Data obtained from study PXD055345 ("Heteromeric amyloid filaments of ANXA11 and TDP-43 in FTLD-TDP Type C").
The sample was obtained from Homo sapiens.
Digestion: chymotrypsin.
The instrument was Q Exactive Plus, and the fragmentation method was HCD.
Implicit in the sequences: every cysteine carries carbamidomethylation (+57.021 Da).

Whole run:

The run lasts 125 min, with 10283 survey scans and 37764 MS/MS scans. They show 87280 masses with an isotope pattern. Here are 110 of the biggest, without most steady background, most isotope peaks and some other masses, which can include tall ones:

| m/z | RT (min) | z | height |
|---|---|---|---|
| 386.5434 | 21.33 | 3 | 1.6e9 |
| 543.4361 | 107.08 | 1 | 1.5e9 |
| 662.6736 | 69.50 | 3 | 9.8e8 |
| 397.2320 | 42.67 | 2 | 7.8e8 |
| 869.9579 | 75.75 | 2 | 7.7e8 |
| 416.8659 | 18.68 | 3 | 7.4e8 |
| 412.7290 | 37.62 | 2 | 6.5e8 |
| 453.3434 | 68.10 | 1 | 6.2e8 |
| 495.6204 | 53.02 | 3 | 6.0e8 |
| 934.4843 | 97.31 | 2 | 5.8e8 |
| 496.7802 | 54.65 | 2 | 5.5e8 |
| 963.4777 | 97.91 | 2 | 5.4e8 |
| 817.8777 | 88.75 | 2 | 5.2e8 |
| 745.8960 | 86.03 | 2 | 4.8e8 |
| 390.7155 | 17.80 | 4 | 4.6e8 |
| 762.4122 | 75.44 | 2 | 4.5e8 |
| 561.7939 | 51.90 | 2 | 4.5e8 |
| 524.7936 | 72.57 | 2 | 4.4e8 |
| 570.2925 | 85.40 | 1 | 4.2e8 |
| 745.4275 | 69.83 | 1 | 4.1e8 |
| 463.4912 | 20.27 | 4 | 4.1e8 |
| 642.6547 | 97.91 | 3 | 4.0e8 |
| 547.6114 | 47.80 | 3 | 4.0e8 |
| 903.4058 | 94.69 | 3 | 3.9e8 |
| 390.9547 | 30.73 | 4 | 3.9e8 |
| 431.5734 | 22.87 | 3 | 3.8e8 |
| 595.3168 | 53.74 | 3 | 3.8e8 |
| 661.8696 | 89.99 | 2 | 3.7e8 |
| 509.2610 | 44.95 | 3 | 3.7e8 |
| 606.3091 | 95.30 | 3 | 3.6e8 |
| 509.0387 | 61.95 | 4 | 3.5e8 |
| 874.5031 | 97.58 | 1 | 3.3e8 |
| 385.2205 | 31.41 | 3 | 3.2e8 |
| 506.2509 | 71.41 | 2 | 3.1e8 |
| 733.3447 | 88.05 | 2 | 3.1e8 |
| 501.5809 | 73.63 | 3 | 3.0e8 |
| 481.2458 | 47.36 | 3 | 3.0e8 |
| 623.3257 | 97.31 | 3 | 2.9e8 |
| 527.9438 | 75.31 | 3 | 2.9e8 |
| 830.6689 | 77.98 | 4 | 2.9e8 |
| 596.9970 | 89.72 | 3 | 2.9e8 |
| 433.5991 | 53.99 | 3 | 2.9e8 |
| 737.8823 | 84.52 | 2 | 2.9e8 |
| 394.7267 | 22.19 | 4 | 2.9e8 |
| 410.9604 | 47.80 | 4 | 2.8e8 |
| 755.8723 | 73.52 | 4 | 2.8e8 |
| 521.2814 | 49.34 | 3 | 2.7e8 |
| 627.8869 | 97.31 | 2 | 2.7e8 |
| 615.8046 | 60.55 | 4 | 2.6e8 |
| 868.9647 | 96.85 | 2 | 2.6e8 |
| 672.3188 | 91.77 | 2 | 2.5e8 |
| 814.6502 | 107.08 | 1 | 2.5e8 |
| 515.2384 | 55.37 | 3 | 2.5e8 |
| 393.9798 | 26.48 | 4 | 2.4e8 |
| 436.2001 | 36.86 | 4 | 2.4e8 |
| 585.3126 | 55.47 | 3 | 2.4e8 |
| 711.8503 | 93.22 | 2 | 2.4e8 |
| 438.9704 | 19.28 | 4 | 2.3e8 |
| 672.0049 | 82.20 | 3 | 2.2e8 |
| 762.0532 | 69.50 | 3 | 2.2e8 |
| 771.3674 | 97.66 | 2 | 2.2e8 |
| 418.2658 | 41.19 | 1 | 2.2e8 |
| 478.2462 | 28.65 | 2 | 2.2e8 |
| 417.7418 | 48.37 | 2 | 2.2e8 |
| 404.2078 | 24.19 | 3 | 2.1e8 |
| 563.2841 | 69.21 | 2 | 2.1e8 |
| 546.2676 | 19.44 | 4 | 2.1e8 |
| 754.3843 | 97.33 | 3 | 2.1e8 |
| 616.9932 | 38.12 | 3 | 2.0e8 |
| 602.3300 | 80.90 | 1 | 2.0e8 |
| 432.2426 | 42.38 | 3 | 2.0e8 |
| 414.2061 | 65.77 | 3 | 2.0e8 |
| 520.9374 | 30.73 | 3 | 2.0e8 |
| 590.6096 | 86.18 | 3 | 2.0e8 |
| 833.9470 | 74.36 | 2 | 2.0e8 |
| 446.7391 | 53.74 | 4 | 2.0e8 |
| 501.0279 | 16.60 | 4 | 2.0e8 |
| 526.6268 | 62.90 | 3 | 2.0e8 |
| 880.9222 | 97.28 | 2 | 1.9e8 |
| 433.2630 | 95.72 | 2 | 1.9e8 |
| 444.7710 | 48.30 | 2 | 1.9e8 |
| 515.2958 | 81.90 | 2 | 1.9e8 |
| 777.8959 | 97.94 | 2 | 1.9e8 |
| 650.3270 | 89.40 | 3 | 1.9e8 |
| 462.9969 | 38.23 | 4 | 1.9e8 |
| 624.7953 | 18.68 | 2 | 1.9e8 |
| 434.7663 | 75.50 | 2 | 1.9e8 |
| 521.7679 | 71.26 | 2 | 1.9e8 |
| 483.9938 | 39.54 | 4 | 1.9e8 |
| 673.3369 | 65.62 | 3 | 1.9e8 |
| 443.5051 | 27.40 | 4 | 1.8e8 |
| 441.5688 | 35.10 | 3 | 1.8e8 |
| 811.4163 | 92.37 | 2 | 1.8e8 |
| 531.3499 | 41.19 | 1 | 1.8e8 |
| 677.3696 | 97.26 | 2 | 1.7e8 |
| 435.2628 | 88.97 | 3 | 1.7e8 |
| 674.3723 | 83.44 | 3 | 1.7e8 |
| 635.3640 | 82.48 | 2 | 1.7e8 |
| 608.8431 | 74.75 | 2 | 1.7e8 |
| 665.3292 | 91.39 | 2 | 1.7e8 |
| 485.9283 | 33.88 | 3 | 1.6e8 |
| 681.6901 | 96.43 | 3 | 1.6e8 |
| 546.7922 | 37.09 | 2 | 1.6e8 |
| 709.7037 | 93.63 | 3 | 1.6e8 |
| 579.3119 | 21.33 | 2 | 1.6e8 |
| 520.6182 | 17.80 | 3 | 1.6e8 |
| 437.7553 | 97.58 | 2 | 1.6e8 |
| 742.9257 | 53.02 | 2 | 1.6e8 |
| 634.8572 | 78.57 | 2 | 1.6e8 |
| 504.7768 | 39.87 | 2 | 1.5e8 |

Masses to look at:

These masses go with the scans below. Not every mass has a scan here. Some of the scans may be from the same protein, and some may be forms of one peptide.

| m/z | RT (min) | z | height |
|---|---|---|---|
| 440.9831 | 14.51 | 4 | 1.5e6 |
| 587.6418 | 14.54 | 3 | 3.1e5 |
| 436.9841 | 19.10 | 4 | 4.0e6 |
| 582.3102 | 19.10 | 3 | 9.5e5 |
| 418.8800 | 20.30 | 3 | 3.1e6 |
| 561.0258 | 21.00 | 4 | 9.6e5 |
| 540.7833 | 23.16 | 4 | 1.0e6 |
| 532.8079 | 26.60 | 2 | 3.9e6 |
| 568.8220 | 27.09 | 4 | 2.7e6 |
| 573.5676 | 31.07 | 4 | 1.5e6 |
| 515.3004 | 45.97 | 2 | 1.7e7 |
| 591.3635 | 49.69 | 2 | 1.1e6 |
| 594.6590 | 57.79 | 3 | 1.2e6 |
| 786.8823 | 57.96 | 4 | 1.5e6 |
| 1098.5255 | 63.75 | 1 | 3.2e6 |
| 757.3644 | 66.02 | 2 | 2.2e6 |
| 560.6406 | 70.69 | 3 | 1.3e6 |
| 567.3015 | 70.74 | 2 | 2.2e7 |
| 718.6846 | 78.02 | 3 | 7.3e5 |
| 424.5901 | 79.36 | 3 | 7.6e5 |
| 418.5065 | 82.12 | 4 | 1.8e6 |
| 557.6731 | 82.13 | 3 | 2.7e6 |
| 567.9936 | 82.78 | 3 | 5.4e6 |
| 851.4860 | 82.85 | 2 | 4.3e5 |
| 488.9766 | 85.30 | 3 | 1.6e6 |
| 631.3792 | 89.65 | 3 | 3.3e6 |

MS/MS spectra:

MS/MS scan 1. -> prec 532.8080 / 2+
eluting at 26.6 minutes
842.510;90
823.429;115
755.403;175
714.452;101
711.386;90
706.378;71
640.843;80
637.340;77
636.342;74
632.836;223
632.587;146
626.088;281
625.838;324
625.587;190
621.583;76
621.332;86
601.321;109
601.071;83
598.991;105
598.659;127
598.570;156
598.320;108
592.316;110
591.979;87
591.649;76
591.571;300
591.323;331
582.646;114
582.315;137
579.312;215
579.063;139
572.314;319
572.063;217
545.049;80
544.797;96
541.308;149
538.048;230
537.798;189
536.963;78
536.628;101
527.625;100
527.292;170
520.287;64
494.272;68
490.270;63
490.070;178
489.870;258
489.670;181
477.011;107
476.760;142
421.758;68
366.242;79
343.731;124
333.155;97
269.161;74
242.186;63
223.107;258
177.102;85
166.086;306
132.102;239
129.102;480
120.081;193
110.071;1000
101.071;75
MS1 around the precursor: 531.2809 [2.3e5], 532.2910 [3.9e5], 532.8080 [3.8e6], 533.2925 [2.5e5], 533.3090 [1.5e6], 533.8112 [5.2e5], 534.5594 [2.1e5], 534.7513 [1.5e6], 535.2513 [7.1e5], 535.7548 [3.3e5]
Interpreted peaks:
mz,ion
166.09,y1
223.11,y2
823.43,y8
242.19,b2
714.45,b7
842.51,b8
421.76,b8^2+
333.16,y3-H2O
101.07,imm. Q
120.08,imm. F
Interpretation: LKKSASVQGF
Confidence: high
Lower-ranked matches: -

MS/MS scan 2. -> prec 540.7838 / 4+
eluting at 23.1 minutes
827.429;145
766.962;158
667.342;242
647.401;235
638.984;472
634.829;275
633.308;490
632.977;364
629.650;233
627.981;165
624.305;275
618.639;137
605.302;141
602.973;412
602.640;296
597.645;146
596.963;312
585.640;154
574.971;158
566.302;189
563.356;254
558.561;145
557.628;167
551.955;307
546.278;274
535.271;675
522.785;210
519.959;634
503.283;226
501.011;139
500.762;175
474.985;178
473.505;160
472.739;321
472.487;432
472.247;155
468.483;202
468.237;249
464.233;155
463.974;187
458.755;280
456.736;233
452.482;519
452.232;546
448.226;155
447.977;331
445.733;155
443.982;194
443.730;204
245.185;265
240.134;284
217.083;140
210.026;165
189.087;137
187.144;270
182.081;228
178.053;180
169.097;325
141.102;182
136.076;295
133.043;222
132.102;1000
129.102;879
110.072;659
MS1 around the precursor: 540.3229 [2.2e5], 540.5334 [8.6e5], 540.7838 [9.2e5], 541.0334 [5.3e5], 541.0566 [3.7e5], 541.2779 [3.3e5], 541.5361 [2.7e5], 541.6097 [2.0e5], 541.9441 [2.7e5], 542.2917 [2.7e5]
Interpreted peaks:
mz,ion
132.10,y1
245.19,y2
458.76,b7^2+
522.79,b8^2+
566.30,b9^2+
634.83,b10^2+
827.43,b13^2+
551.96,b13^3+
605.30,b14^3+
638.98,b15^3+
110.07,imm. H
133.04,imm. C(cam)
Interpretation: KRCKETIQSHKEQCTLL isolated at M+1
Confidence: very high
Lower-ranked matches: -

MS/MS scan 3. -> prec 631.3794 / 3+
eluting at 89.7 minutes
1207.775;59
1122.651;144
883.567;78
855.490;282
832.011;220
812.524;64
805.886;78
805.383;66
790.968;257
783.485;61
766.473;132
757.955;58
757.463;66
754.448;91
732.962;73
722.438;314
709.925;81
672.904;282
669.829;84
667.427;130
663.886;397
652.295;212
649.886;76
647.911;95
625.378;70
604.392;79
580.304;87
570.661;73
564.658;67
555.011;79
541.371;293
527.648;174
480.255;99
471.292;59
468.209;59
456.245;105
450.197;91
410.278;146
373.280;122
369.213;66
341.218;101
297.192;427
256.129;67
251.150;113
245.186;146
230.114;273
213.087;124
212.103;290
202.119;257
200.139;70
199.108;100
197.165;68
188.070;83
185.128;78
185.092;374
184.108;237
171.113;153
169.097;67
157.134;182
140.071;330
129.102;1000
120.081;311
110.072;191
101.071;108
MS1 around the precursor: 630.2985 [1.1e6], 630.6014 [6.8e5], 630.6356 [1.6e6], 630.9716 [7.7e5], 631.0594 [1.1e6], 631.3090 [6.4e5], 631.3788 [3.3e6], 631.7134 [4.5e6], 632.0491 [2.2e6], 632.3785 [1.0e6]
Interpreted peaks:
mz,ion
245.19,y2
373.28,y3
541.37,y5
812.52,y8
883.57,y9
1207.78,y12
604.39,y12^2+
647.91,y13^2+
732.96,y15^2+
783.49,y16^2+
832.01,y17^2+
555.01,y17^3+
230.11,b2
212.10,b2-H2O
213.09,b2-NH3
468.21,b5-NH3
580.30,b6-H2O
101.07,a1
202.12,a2
625.38,precursor-H2O^3+
256.13,internal PTG
297.19,internal PAK
369.21,internal PTGL
410.28,internal LPAK
456.25,internal PTGLS
Interpretation: QTPTGLSPVKAGTLPAKLL
Confidence: very high
Lower-ranked matches: -

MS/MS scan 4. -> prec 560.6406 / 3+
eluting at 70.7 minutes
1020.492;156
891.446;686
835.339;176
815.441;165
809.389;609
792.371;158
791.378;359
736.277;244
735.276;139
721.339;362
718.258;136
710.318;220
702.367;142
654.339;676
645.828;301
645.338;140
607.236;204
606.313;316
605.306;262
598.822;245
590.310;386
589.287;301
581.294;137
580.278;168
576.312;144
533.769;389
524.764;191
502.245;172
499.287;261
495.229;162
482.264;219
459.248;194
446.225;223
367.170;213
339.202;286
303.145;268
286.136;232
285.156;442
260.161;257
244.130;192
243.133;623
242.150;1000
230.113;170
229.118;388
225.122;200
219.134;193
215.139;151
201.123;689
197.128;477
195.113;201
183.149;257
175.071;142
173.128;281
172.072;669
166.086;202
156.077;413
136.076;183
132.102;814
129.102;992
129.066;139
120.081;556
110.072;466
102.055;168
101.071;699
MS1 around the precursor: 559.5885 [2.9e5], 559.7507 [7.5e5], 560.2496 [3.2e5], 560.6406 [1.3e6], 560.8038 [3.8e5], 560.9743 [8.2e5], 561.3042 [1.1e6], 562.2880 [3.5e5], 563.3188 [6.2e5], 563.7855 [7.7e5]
Interpreted peaks:
mz,ion
132.10,y1
260.16,y2
230.11,b2
367.17,b3
495.23,b4
710.32,b6
809.39,b7
533.77,b9^2+
590.31,b10^2+
654.34,b11^2+
242.15,y2-H2O
243.13,y2-NH3
791.38,b7-H2O
792.37,b7-NH3
524.76,b9-H2O^2+
581.29,b10-H2O^2+
645.34,b11-H2O^2+
645.83,b11-NH3^2+
702.37,b12-NH3^2+
499.29,internal KELQ
101.07,imm. Q
102.06,imm. E
110.07,imm. H
Interpretation: TQHQNTVKELQIQL
Confidence: very high
Lower-ranked matches: -

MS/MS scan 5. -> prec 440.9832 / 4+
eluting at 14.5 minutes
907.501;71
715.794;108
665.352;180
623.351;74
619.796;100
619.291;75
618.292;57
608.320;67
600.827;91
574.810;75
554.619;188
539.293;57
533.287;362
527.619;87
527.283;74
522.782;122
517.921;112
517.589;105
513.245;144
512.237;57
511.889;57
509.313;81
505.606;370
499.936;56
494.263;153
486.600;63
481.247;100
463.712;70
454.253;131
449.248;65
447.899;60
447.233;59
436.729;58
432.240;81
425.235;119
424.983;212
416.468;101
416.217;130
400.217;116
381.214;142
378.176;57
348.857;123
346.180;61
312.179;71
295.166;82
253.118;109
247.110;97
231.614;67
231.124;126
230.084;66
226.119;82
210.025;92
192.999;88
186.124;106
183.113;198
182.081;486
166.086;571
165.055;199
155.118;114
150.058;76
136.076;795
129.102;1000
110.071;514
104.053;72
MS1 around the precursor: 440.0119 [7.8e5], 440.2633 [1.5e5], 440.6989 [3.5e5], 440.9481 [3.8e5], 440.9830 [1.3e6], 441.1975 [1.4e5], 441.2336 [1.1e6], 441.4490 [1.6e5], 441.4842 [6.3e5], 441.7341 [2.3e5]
Interpreted peaks:
mz,ion
182.08,y1
253.12,y2
381.21,y3
623.35,y5
312.18,y5^2+
907.50,y9
454.25,y9^2+
522.78,y10^2+
348.86,y10^3+
600.83,y12^2+
665.35,y13^2+
486.60,y14^3+
505.61,y15^3+
554.62,y16^3+
416.22,y16^4+
247.11,b2
618.29,b6
513.25,b11^2+
527.28,b16^3+
183.11,b2-CH4SO
424.98,precursor-CH4SO^4+
436.73,precursor-NH3^4+
186.12,internal GK
104.05,imm. M
110.07,imm. H
136.08,imm. Y
416.47,y16^4+ M+1
425.24,precursor-CH4SO^4+ M+1
527.62,b16^3+ M+1
Interpretation: VM[Oxidation]GKEGVHGGGLNKKAY
Confidence: very high
Lower-ranked matches: -

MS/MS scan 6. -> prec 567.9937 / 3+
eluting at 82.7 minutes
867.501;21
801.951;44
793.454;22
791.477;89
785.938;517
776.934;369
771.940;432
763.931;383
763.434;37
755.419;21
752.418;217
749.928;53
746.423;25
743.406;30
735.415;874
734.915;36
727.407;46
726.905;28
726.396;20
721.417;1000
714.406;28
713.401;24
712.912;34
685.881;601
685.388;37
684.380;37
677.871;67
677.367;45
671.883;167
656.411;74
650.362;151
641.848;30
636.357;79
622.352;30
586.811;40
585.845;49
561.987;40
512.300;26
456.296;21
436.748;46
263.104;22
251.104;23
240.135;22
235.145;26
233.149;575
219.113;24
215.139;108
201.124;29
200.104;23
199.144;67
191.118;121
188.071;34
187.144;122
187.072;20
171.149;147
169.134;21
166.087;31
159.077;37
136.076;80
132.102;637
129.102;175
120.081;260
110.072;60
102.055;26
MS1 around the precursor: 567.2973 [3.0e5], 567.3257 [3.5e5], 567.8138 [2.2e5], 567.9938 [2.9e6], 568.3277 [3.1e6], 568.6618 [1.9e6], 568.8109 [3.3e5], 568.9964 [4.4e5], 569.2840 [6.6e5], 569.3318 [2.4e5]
Interpreted peaks:
mz,ion
132.10,y1
233.15,y2
752.42,y13^2+
801.95,y14^2+
199.14,b2
456.30,b4
656.41,b6
867.50,b8
585.85,b10^2+
650.36,b11^2+
685.88,b12^2+
735.42,b13^2+
785.94,b14^2+
215.14,y2-H2O
743.41,y13-H2O^2+
641.85,b11-NH3^2+
677.37,b12-NH3^2+
726.91,b13-NH3^2+
776.93,b14-H2O^2+
171.15,a2
561.99,precursor-H2O^3+
201.12,internal VT
102.06,imm. E
120.08,imm. F
677.87,b12-NH3^2+ M+1
727.41,b13-NH3^2+ M+1
Interpretation: VVTRLSPNFREAVTL
Confidence: very high
Lower-ranked matches: -

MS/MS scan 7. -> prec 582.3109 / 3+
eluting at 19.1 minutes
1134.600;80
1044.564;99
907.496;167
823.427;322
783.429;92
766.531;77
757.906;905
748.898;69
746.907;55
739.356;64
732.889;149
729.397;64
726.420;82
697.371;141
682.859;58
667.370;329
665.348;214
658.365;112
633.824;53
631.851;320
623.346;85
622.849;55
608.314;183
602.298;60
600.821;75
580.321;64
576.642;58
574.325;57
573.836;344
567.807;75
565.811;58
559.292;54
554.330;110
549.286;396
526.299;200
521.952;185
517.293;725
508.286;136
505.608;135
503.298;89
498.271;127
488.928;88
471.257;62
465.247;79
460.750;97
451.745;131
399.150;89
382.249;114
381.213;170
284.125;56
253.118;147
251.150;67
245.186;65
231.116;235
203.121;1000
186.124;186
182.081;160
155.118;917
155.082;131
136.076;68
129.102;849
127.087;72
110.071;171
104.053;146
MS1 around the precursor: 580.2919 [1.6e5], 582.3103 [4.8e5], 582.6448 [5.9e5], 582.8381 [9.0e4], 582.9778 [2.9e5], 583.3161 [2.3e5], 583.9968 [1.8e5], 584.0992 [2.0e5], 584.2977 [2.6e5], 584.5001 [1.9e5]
Against scan 5, the neutral mass is about 15.99 Da lighter. The peaks in common include scan 5's y1, y2, y3, y5, y9, y12^2+, y13^2+ and y15^3+. Shifted by that mass, divided by the ion's charge: that scan's b2 to 231.12, b6 to 602.30, y16^3+ to 549.29.
Interpreted peaks:
mz,ion
182.08,y1
253.12,y2
381.21,y3
623.35,y5
907.50,y9
1044.56,y10
600.82,y12^2+
665.35,y13^2+
729.40,y14^2+
757.91,y15^2+
505.61,y15^3+
823.43,y16^2+
549.29,y16^3+
231.12,b2
602.30,b6
682.86,b14^2+
746.91,b15^2+
748.90,y15-H2O^2+
203.12,a2
104.05,imm. M
110.07,imm. H
136.08,imm. Y
Interpretation: VMGKEGVHGGGLNKKAY
Confidence: very high
Lower-ranked matches: -

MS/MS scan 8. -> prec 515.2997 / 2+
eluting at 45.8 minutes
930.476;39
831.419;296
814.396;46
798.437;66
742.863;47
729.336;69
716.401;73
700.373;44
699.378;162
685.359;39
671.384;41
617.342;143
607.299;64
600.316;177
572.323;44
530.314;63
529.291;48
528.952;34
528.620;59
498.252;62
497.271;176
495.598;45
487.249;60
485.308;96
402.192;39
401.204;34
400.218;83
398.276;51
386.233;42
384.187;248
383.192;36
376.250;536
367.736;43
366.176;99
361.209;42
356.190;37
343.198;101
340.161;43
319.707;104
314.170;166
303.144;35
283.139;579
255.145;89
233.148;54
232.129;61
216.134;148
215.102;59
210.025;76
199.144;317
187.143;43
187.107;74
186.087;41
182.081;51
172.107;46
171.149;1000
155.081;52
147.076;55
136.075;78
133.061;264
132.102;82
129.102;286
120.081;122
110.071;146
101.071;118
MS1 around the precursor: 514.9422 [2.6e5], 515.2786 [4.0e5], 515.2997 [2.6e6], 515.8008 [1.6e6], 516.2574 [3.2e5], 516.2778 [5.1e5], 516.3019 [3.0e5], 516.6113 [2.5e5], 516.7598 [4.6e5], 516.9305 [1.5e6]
Interpreted peaks: no ion series assigned
Interpretation: no peptide assigned

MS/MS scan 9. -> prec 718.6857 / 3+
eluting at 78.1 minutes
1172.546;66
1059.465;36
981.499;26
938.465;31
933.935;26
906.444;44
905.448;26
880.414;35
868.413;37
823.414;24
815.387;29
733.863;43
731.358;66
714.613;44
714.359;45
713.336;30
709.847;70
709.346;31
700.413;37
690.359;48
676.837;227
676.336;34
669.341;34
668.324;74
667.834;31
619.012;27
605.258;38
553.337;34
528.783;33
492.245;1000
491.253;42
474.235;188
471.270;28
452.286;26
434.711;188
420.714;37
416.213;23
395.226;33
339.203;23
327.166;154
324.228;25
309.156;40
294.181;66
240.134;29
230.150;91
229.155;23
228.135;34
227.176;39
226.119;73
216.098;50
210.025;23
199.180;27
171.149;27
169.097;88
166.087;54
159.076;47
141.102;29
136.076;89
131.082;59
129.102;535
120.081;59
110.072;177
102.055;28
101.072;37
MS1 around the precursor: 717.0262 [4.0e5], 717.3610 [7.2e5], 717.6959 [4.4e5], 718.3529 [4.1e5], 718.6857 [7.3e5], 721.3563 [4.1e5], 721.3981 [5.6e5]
Interpreted peaks:
mz,ion
166.09,y1
294.18,y2
395.23,y3
1059.47,y8
1172.55,y9
933.94,y15^2+
159.08,b2
416.21,b4
731.36,b7
868.41,b8
434.71,b8^2+
981.50,b9
491.25,b9^2+
669.34,b12^2+
733.86,b13^2+
815.39,b14^2+
713.34,b7-H2O
131.08,a2
102.06,imm. E
110.07,imm. H
120.08,imm. F
136.08,imm. Y
Interpretation: SAKEDSIHILNEEYETKF isolated at M+1
Confidence: very high
Lower-ranked matches: -

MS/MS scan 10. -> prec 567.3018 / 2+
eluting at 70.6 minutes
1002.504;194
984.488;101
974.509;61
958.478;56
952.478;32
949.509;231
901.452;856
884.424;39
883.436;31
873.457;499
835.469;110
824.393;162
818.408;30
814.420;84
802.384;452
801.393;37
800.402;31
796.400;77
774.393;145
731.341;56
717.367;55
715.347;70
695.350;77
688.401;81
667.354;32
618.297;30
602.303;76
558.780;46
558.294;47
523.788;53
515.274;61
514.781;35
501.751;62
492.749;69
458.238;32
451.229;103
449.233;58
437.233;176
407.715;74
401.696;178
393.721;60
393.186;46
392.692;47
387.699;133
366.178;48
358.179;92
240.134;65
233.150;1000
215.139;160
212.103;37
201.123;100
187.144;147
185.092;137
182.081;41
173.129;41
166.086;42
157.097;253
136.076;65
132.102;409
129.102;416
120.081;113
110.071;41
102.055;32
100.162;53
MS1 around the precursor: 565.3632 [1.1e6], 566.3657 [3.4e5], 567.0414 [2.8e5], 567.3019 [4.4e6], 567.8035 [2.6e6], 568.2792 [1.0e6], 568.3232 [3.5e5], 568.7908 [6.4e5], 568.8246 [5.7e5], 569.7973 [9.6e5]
Against scan 6, the neutral mass is about 568.37 Da lighter. The peaks in common include scan 6's y1 and y2. Shifted by that mass, divided by the ion's charge: that scan's b11^2+ to 366.18 (b6^2+ here), b12^2+ to 401.70 (b7^2+ here), b13^2+ to 451.23 (b8^2+ here), b14^2+ to 501.75 (b9^2+ here).
Interpreted peaks:
mz,ion
132.10,y1
233.15,y2
688.40,y6
835.47,y7
949.51,y8
523.79,y9^2+
185.09,b2
602.30,b5
731.34,b6
366.18,b6^2+
802.38,b7
401.70,b7^2+
901.45,b8
451.23,b8^2+
1002.50,b9
501.75,b9^2+
215.14,y2-H2O
514.78,y9-H2O^2+
515.27,y9-NH3^2+
392.69,b7-H2O^2+
393.19,b7-NH3^2+
883.44,b8-H2O
884.42,b8-NH3
984.49,b9-H2O
492.75,b9-H2O^2+
157.10,a2
774.39,a7
873.46,a8
974.51,a9
558.29,precursor-H2O^2+
173.13,internal VT-CO
201.12,internal VT
212.10,internal PN
715.35,internal PNFREA
102.06,imm. E
120.08,imm. F
Interpretation: SPNFREAVTL
Confidence: very high
Lower-ranked matches: -

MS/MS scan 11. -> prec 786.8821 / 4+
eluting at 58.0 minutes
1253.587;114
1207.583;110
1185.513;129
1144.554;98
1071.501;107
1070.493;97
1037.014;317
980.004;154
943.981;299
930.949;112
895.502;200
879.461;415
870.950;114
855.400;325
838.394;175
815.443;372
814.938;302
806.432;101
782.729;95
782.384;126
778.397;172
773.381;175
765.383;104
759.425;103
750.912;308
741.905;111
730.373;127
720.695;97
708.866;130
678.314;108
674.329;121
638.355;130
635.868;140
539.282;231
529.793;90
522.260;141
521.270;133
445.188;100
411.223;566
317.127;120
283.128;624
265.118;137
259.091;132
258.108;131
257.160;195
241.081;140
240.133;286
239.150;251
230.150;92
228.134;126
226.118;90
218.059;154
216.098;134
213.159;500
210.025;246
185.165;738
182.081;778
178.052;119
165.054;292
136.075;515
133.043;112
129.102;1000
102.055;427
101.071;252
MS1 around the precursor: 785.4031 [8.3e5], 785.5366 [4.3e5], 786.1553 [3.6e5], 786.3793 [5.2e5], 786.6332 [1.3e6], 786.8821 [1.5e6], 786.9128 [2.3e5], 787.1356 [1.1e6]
Interpreted peaks:
mz,ion
182.08,y1
283.13,y2
411.22,y3
539.28,y4
638.36,y5
855.40,y7
1070.49,y9
1185.51,y10
213.16,b2
635.87,b12^2+
750.91,b14^2+
814.94,b15^2+
879.46,b16^2+
943.98,b17^2+
1037.01,b19^2+
720.70,b20^3+
1144.55,b21^2+
782.38,b22^3+
265.12,y2-H2O
521.27,y4-H2O
522.26,y4-NH3
741.91,b14-H2O^2+
806.43,b15-NH3^2+
870.95,b16-NH3^2+
185.17,a2
216.10,internal SQ
218.06,internal GC
228.13,internal VQ
230.15,internal KT
241.08,internal EE-H2O
257.16,internal QK
258.11,internal EQ
259.09,internal EE
317.13,internal GCV
445.19,internal QGCV
101.07,imm. Q
102.06,imm. E
133.04,imm. C(cam)
136.08,imm. Y
815.44,b15^2+ M+1
1071.50,y9 M+1
Interpretation: IVPRSAKNVAAYTEQEEADSQGCVQKTY isolated at M+2
Confidence: very high
Lower-ranked matches: -

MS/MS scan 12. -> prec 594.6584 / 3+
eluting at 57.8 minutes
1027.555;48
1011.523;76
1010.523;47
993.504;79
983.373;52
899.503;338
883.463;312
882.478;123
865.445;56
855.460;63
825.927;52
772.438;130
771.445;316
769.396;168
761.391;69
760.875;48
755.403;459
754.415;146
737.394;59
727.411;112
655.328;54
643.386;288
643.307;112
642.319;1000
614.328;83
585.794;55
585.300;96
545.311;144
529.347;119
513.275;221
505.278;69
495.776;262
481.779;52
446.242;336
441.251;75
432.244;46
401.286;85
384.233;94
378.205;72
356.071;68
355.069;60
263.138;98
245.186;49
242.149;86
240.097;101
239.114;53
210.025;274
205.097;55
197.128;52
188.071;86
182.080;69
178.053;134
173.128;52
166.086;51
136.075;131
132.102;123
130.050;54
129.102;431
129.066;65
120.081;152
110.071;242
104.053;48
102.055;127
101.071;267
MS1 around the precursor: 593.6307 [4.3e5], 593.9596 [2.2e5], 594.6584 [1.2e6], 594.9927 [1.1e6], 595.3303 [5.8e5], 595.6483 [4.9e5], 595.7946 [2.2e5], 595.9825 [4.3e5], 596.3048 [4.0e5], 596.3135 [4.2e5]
Interpreted peaks:
mz,ion
132.10,y1
245.19,y2
401.29,y3
529.35,y4
643.39,y5
771.45,y6
899.50,y7
1027.56,y8
384.23,b3
513.28,b4
642.32,b5
755.40,b6
378.21,b6^2+
883.46,b7
1011.52,b8
769.40,b12^2+
825.93,b13^2+
754.42,y6-NH3
882.48,y7-NH3
1010.52,y8-NH3
737.39,b6-H2O
865.45,b7-H2O
993.50,b8-H2O
760.88,b12-NH3^2+
614.33,a5
727.41,a6
855.46,a7
242.15,internal LQ
101.07,imm. Q
102.06,imm. E
Interpretation: RNIEELQQQNQRLL
Confidence: very high
Lower-ranked matches: -

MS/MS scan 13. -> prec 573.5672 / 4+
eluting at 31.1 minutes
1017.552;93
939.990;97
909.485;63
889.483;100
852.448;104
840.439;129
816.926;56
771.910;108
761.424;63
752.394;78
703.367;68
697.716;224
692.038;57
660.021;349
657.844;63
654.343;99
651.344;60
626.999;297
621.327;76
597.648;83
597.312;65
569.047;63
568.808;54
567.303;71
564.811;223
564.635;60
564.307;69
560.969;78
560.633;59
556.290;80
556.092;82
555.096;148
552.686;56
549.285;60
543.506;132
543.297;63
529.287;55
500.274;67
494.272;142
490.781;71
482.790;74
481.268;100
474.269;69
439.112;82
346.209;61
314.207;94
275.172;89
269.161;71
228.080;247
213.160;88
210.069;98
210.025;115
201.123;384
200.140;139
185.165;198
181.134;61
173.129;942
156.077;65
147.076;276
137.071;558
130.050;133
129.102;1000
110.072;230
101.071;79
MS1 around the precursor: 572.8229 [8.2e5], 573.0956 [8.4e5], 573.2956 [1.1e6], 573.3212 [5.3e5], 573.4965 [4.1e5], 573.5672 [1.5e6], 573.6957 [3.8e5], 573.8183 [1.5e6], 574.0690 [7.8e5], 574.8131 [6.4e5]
Interpreted peaks:
mz,ion
147.08,y1
275.17,y2
346.21,y3
474.27,y4
529.29,y10^2+
771.91,y14^2+
840.44,y15^2+
560.63,y15^3+
939.99,y17^2+
627.00,y17^3+
660.02,y18^3+
697.72,y19^3+
201.12,b2
314.21,b3
130.05,y1-NH3
173.13,a2
494.27,internal HVEK
101.07,imm. Q
110.07,imm. H
560.97,y15^3+ M+1
Interpretation: SLIVAQHVEKEGGKNNIQAKQ
Confidence: very high
Lower-ranked matches: -

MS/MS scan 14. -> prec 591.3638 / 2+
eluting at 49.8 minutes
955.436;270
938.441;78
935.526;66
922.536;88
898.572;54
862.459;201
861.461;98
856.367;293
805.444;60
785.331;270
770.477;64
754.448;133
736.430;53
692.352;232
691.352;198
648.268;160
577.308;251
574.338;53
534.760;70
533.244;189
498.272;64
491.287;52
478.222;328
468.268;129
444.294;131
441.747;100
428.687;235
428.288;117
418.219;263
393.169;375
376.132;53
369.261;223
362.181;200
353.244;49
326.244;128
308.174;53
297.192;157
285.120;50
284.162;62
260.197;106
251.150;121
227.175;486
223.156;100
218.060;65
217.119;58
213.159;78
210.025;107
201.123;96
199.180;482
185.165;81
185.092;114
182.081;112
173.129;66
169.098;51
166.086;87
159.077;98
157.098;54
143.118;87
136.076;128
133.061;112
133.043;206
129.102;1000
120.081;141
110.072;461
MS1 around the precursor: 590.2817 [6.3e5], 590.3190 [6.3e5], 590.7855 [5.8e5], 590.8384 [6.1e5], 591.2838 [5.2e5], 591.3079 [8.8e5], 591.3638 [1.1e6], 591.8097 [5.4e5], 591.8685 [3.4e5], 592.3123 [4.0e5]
Interpreted peaks:
mz,ion
260.20,y2
428.29,y4
770.48,y8
898.57,y9
185.09,b2
284.16,b3
754.45,b8
922.54,b10
736.43,b8-H2O
157.10,a2
Interpretation: SPVKAGTLPAKL
Confidence: high
Lower-ranked matches: -
Looks chimeric with: LIVAHDDGRW [z=2] - b2 227.18, b3 326.24, y3 418.22, y4 533.24, y6 785.33, y7 856.37, y8 955.44

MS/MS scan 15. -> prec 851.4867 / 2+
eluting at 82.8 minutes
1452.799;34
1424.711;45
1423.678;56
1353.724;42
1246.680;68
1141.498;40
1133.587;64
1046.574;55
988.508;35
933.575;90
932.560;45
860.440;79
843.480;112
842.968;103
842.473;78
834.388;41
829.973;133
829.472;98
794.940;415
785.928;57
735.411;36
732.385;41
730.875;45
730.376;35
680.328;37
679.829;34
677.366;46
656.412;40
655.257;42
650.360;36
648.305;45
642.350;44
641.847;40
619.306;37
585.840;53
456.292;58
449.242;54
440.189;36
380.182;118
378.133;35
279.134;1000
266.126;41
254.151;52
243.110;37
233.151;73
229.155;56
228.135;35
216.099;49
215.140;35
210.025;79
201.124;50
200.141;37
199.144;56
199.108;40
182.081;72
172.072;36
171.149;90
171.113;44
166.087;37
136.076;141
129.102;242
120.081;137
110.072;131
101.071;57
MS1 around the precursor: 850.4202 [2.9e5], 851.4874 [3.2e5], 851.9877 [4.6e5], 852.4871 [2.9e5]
Same neutral mass as scan 6, in a different charge state and at about the same time. Shared peaks include scan 6's b2, b4, b6, b10^2+, b11^2+, b13^2+, b14^2+ and y2.
Interpreted peaks:
mz,ion
233.15,y2
1046.57,y9
1133.59,y10
1246.68,y11
199.14,b2
456.29,b4
656.41,b6
585.84,b10^2+
650.36,b11^2+
735.41,b13^2+
785.93,b14^2+
215.14,y2-H2O
641.85,b11-NH3^2+
1353.72,b12-NH3
677.37,b12-NH3^2+
1452.80,b13-NH3
171.15,a2
842.47,precursor-H2O^2+
842.97,precursor-NH3^2+
120.08,imm. F
642.35,b11-NH3^2+ M+1
Interpretation: VVTRLSPNFREAVTL
Confidence: very high
Lower-ranked matches: -

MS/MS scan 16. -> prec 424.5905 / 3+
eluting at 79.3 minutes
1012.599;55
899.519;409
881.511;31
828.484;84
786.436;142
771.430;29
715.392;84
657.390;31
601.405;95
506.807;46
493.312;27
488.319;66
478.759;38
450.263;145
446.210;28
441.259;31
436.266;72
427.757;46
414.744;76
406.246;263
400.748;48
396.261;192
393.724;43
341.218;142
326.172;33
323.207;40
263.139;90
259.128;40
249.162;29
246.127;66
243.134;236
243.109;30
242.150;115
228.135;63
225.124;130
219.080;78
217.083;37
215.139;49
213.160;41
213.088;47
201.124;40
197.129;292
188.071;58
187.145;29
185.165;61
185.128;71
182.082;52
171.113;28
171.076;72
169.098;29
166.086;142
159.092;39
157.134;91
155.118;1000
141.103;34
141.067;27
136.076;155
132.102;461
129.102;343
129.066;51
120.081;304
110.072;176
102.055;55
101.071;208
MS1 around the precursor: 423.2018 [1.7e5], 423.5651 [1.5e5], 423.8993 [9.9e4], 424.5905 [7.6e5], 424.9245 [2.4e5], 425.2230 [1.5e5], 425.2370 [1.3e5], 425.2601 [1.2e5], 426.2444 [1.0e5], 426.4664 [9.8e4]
Interpreted peaks:
mz,ion
132.10,y1
129.10,b2^2+
715.39,b6
828.48,b7
414.74,b7^2+
899.52,b8
450.26,b8^2+
1012.60,b9
506.81,b9^2+
242.15,y2-H2O
243.13,y2-NH3
881.51,b8-H2O
441.26,b8-H2O^2+
101.07,imm. Q
102.06,imm. E
Interpretation: KKLSEELAIQL
Confidence: very high
Lower-ranked matches: -

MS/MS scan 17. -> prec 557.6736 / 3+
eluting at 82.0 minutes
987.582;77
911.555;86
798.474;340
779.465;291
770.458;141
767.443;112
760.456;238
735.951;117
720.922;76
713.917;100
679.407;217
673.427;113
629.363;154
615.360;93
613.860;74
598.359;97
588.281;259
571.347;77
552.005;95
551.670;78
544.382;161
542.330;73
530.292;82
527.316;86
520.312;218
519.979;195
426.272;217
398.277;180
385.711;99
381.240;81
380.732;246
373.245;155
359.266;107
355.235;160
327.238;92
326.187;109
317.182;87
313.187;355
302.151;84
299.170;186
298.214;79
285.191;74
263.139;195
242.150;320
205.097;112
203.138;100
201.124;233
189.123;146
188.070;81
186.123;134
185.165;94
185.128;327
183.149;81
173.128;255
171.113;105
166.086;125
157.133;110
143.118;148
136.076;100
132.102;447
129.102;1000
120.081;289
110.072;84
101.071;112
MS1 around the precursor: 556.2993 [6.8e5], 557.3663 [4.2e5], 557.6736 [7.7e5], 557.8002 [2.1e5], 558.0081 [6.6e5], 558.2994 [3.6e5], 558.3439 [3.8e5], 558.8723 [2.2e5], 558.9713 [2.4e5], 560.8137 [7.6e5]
Interpreted peaks:
mz,ion
132.10,y1
359.27,y3
544.38,y5
673.43,y6
760.46,y7
380.73,y7^2+
987.58,y10
615.36,y12^2+
679.41,y13^2+
735.95,y14^2+
779.47,y15^2+
519.98,y15^3+
201.12,b2
571.35,b5
798.47,b8
911.56,b9
720.92,b14^2+
770.46,b15^2+
542.33,y11-NH3^2+
173.13,a2
551.67,precursor-H2O^3+
520.31,y15^3+ M+1
552.01,precursor-H2O^3+ M+1
Interpretation: ISLKELGGLSEGKKVL
Confidence: very high
Lower-ranked matches: -

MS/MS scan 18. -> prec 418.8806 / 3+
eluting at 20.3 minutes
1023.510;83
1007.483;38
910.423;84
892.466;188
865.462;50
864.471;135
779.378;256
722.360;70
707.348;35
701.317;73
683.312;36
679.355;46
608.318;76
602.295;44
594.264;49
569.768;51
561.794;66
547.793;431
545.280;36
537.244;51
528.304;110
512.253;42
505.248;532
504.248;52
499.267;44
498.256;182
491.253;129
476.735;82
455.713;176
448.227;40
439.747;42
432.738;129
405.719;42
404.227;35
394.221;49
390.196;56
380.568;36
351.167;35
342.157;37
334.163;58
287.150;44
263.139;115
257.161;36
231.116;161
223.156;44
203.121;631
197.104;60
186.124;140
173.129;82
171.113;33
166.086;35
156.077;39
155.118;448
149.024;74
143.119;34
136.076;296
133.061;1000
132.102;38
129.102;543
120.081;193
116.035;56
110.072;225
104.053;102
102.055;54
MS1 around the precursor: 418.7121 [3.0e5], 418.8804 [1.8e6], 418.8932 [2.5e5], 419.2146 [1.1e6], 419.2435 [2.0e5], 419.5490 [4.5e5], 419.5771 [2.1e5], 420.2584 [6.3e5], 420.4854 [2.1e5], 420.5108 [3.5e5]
Relative to scan 7, the neutral mass is about 490.29 Da lighter. Recurring here: that scan's b2 and b6. Shifted by that mass: that scan's y5 to 133.06 (y1 here).
Interpreted peaks:
mz,ion
133.06,y1
231.12,b2
545.28,b5
602.30,b6
448.23,b9^2+
476.74,b10^2+
505.25,b11^2+
561.79,b12^2+
116.04,y1-NH3
537.24,y6-NH3
1007.48,y11-NH3
504.25,y11-NH3^2+
569.77,y12-NH3^2+
203.12,a2
102.06,imm. E
104.05,imm. M
110.07,imm. H
Interpretation: VMGKEGVHGGGLN
Confidence: very high
Lower-ranked matches: -

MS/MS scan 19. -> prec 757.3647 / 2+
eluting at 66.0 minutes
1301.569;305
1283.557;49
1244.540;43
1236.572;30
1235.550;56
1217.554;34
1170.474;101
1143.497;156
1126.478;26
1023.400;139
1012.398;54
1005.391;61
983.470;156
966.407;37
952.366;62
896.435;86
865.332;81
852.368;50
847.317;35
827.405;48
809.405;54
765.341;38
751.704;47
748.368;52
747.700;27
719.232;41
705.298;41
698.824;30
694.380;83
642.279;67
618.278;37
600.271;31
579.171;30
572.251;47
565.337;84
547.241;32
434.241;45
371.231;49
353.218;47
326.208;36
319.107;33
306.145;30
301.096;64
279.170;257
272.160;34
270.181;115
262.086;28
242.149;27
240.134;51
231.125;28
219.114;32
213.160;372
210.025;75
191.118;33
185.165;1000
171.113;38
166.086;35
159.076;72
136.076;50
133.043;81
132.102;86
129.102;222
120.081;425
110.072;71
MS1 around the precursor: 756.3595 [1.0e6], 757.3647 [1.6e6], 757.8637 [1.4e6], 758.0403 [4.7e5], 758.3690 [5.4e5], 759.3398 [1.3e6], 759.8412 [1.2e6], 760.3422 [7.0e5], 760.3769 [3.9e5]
Interpreted peaks:
mz,ion
132.10,y1
279.17,y2
565.34,y5
694.38,y6
809.41,y7
896.44,y8
983.47,y9
1143.50,y10
572.25,y10^2+
1244.54,y11
1301.57,y12
213.16,b2
270.18,b3
371.23,b4
1235.55,b12
618.28,b12^2+
1126.48,y10-NH3
1283.56,y12-H2O
642.28,y12-H2O^2+
698.82,y13-H2O^2+
353.22,b4-H2O
1217.55,b12-H2O
185.17,a2
748.37,precursor-H2O^2+
159.08,internal GT
171.11,internal IG
191.12,internal AF-CO
219.11,internal AF
262.09,internal TC
272.16,internal IGT
301.10,internal GTC-H2O
306.15,internal SAF
319.11,internal GTC
434.24,internal KSAF
120.08,imm. F
133.04,imm. C(cam)
Interpretation: VIGTCSSDEKSAFL
Confidence: very high
Lower-ranked matches: -

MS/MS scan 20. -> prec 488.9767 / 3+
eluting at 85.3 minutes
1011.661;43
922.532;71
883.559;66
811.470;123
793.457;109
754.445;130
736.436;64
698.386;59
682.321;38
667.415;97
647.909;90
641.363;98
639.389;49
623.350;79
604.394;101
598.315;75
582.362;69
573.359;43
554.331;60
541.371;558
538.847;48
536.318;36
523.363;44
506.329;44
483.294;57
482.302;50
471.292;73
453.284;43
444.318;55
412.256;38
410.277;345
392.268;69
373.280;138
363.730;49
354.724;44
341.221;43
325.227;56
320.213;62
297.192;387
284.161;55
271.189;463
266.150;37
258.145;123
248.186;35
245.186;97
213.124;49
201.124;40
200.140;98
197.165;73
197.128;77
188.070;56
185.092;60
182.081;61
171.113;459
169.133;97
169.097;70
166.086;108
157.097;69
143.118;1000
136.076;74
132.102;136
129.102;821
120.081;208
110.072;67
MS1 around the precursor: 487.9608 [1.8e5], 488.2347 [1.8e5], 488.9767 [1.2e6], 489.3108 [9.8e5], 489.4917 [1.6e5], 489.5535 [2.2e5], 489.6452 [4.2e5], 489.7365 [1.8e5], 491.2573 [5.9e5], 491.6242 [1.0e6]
Relative to scan 3, the neutral mass is about 427.21 Da lighter. Recurring here: that scan's y2, y3, y5, y9, y12^2+ and y13^2+.
Interpreted peaks:
mz,ion
132.10,y1
245.19,y2
373.28,y3
444.32,y4
541.37,y5
271.19,y5^2+
883.56,y9
1011.66,y10
506.33,y10^2+
604.39,y12^2+
647.91,y13^2+
171.11,b2
258.15,b3
582.36,b6
811.47,b9
667.42,b14^2+
639.39,y13-NH3^2+
793.46,b9-H2O
143.12,a2
157.10,internal SP-CO
169.10,internal PA
169.13,internal PV-CO
185.09,internal SP
197.13,internal PV
200.14,internal KA
201.12,internal LS
266.15,internal SPV-H2O
284.16,internal SPV
297.19,internal PAK
410.28,internal LPAK
412.26,internal SPVK
453.28,internal PVKAG
554.33,internal PVKAGT
Interpretation: GLSPVKAGTLPAKLL
Confidence: high
Lower-ranked matches: -

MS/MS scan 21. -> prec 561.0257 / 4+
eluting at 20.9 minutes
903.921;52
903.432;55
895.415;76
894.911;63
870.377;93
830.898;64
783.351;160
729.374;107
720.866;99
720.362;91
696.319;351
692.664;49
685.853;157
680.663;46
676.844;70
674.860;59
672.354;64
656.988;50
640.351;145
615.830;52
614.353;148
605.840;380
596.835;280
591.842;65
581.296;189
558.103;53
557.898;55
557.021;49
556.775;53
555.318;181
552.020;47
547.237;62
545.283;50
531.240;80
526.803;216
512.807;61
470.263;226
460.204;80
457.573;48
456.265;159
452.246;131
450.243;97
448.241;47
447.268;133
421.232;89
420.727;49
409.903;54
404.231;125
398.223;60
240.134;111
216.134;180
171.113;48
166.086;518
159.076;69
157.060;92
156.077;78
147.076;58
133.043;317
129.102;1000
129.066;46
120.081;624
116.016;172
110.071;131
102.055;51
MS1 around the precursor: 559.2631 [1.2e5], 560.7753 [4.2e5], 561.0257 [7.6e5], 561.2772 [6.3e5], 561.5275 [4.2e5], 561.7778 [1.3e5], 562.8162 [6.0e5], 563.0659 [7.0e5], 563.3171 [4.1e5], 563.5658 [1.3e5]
Interpreted peaks:
mz,ion
166.09,y1
452.25,y4
581.30,y5
696.32,y6
783.35,y7
870.38,y8
216.13,b2
420.73,b7^2+
470.26,b8^2+
526.80,b9^2+
555.32,b10^2+
605.84,b11^2+
404.23,b11^3+
685.85,b12^2+
457.57,b12^3+
729.37,b13^2+
894.91,b16^2+
596.84,b11-H2O^2+
676.84,b12-H2O^2+
720.36,b13-H2O^2+
720.87,b13-NH3^2+
159.08,internal GT
171.11,internal IG
460.20,internal SDEK
102.06,imm. E
110.07,imm. H
120.08,imm. F
133.04,imm. C(cam)
421.23,b7^2+ M+1
895.42,b16^2+ M+1
Interpretation: SKKAKCHVIGTCSSDEKSAF isolated at M+1
Confidence: very high
Lower-ranked matches: -

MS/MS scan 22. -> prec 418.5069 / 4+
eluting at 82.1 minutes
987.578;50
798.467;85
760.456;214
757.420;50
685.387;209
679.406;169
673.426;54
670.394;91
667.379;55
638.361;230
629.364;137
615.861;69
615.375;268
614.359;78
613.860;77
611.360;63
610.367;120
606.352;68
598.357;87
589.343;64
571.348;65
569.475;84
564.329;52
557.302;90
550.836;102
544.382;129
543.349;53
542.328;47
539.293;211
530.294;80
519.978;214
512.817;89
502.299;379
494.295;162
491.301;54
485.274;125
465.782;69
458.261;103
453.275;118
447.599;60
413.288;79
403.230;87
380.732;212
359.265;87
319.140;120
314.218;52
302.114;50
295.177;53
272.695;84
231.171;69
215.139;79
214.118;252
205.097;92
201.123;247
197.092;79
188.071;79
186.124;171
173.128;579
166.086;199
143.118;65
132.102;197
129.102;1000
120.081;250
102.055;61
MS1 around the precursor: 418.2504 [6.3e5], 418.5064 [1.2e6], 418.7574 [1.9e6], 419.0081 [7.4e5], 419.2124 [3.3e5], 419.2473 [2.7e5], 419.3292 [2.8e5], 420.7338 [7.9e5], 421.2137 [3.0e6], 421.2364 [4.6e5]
Same neutral mass as scan 17, at another charge and at about the same time. The peaks in common include scan 17's y3, y5, y6, y7, y7^2+, y10, y13^2+ and y15^3+.
Interpreted peaks:
mz,ion
132.10,y1
231.17,y2
359.27,y3
544.38,y5
272.70,y5^2+
673.43,y6
760.46,y7
380.73,y7^2+
465.78,y9^2+
987.58,y10
494.30,y10^2+
550.84,y11^2+
679.41,y13^2+
453.28,y13^3+
519.98,y15^3+
201.12,b2
571.35,b5
798.47,b8
542.33,y11-NH3^2+
606.35,y12-H2O^2+
173.13,a2
543.35,a5
314.22,internal GKK
413.29,internal GKKV
458.26,internal SLKE
102.06,imm. E
Interpretation: ISLKELGGLSEGKKVL
Confidence: very high
Lower-ranked matches: -

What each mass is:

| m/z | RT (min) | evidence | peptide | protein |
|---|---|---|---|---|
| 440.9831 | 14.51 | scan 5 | VM[Oxidation]GKEGVHGGGLNKKAY | PFN2 |
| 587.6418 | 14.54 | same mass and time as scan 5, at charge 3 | VM[Oxidation]GKEGVHGGGLNKKAY | PFN2 |
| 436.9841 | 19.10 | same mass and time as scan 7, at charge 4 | VMGKEGVHGGGLNKKAY | PFN2 |
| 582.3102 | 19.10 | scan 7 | VMGKEGVHGGGLNKKAY | PFN2 |
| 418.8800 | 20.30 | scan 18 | VMGKEGVHGGGLN | PFN2 |
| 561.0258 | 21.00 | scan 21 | SKKAKCHVIGTCSSDEKSAF isolated at M+1 | PTGR3 |
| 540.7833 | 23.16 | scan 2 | KRCKETIQSHKEQCTLL isolated at M+1 | GOLGA4 |
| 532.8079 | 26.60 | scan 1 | LKKSASVQGF | PTGR3 |
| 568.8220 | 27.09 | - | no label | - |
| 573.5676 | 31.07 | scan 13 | SLIVAQHVEKEGGKNNIQAKQ | GOLGA4 |
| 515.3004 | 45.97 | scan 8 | no label | - |
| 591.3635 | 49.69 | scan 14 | SPVKAGTLPAKL | PTGR3 |
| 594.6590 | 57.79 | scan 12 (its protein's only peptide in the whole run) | RNIEELQQQNQRLL | TPR (rests on one peptide) |
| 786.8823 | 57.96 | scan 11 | IVPRSAKNVAAYTEQEEADSQGCVQKTY isolated at M+2 | GOLGA4 |
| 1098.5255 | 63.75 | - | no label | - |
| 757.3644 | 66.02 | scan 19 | VIGTCSSDEKSAFL | PTGR3 |
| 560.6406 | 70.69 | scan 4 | TQHQNTVKELQIQL | GOLGA4 |
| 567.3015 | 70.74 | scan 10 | SPNFREAVTL | PTGR3 |
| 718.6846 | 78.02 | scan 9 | SAKEDSIHILNEEYETKF isolated at M+1 | GOLGA4 |
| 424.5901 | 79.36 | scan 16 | KKLSEELAIQL | GOLGA4 |
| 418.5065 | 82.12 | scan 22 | ISLKELGGLSEGKKVL | PTGR3 |
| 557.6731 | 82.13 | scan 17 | ISLKELGGLSEGKKVL | PTGR3 |
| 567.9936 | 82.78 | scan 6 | VVTRLSPNFREAVTL | PTGR3 |
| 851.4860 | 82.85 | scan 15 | VVTRLSPNFREAVTL | PTGR3 |
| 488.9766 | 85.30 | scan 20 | GLSPVKAGTLPAKLL | PTGR3 |
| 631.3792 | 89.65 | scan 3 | QTPTGLSPVKAGTLPAKLL | PTGR3 |

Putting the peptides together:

- Scans 1, 3, 6, 10, 14, 15, 17, 19, 20, 21 and 22: 9 peptides of Prostaglandin reductase 3 (PTGR3, Q8N4Q0). These scans cover residues 37-51, 162-177, 193-213 and 276-303 of its 377 residues.
- Scans 2, 4, 9, 11, 13 and 16: 6 peptides of Golgin subfamily A member 4 (GOLGA4, Q13439). These scans cover residues 296-312, 932-949, 1207-1217, 1454-1467, 1707-1734 and 1809-1829 of its 2230 residues.
- Scans 5, 7 and 18: 2 peptides of Profilin-2 (PFN2, P35080). These scans cover residues 113-129 of its 140 residues.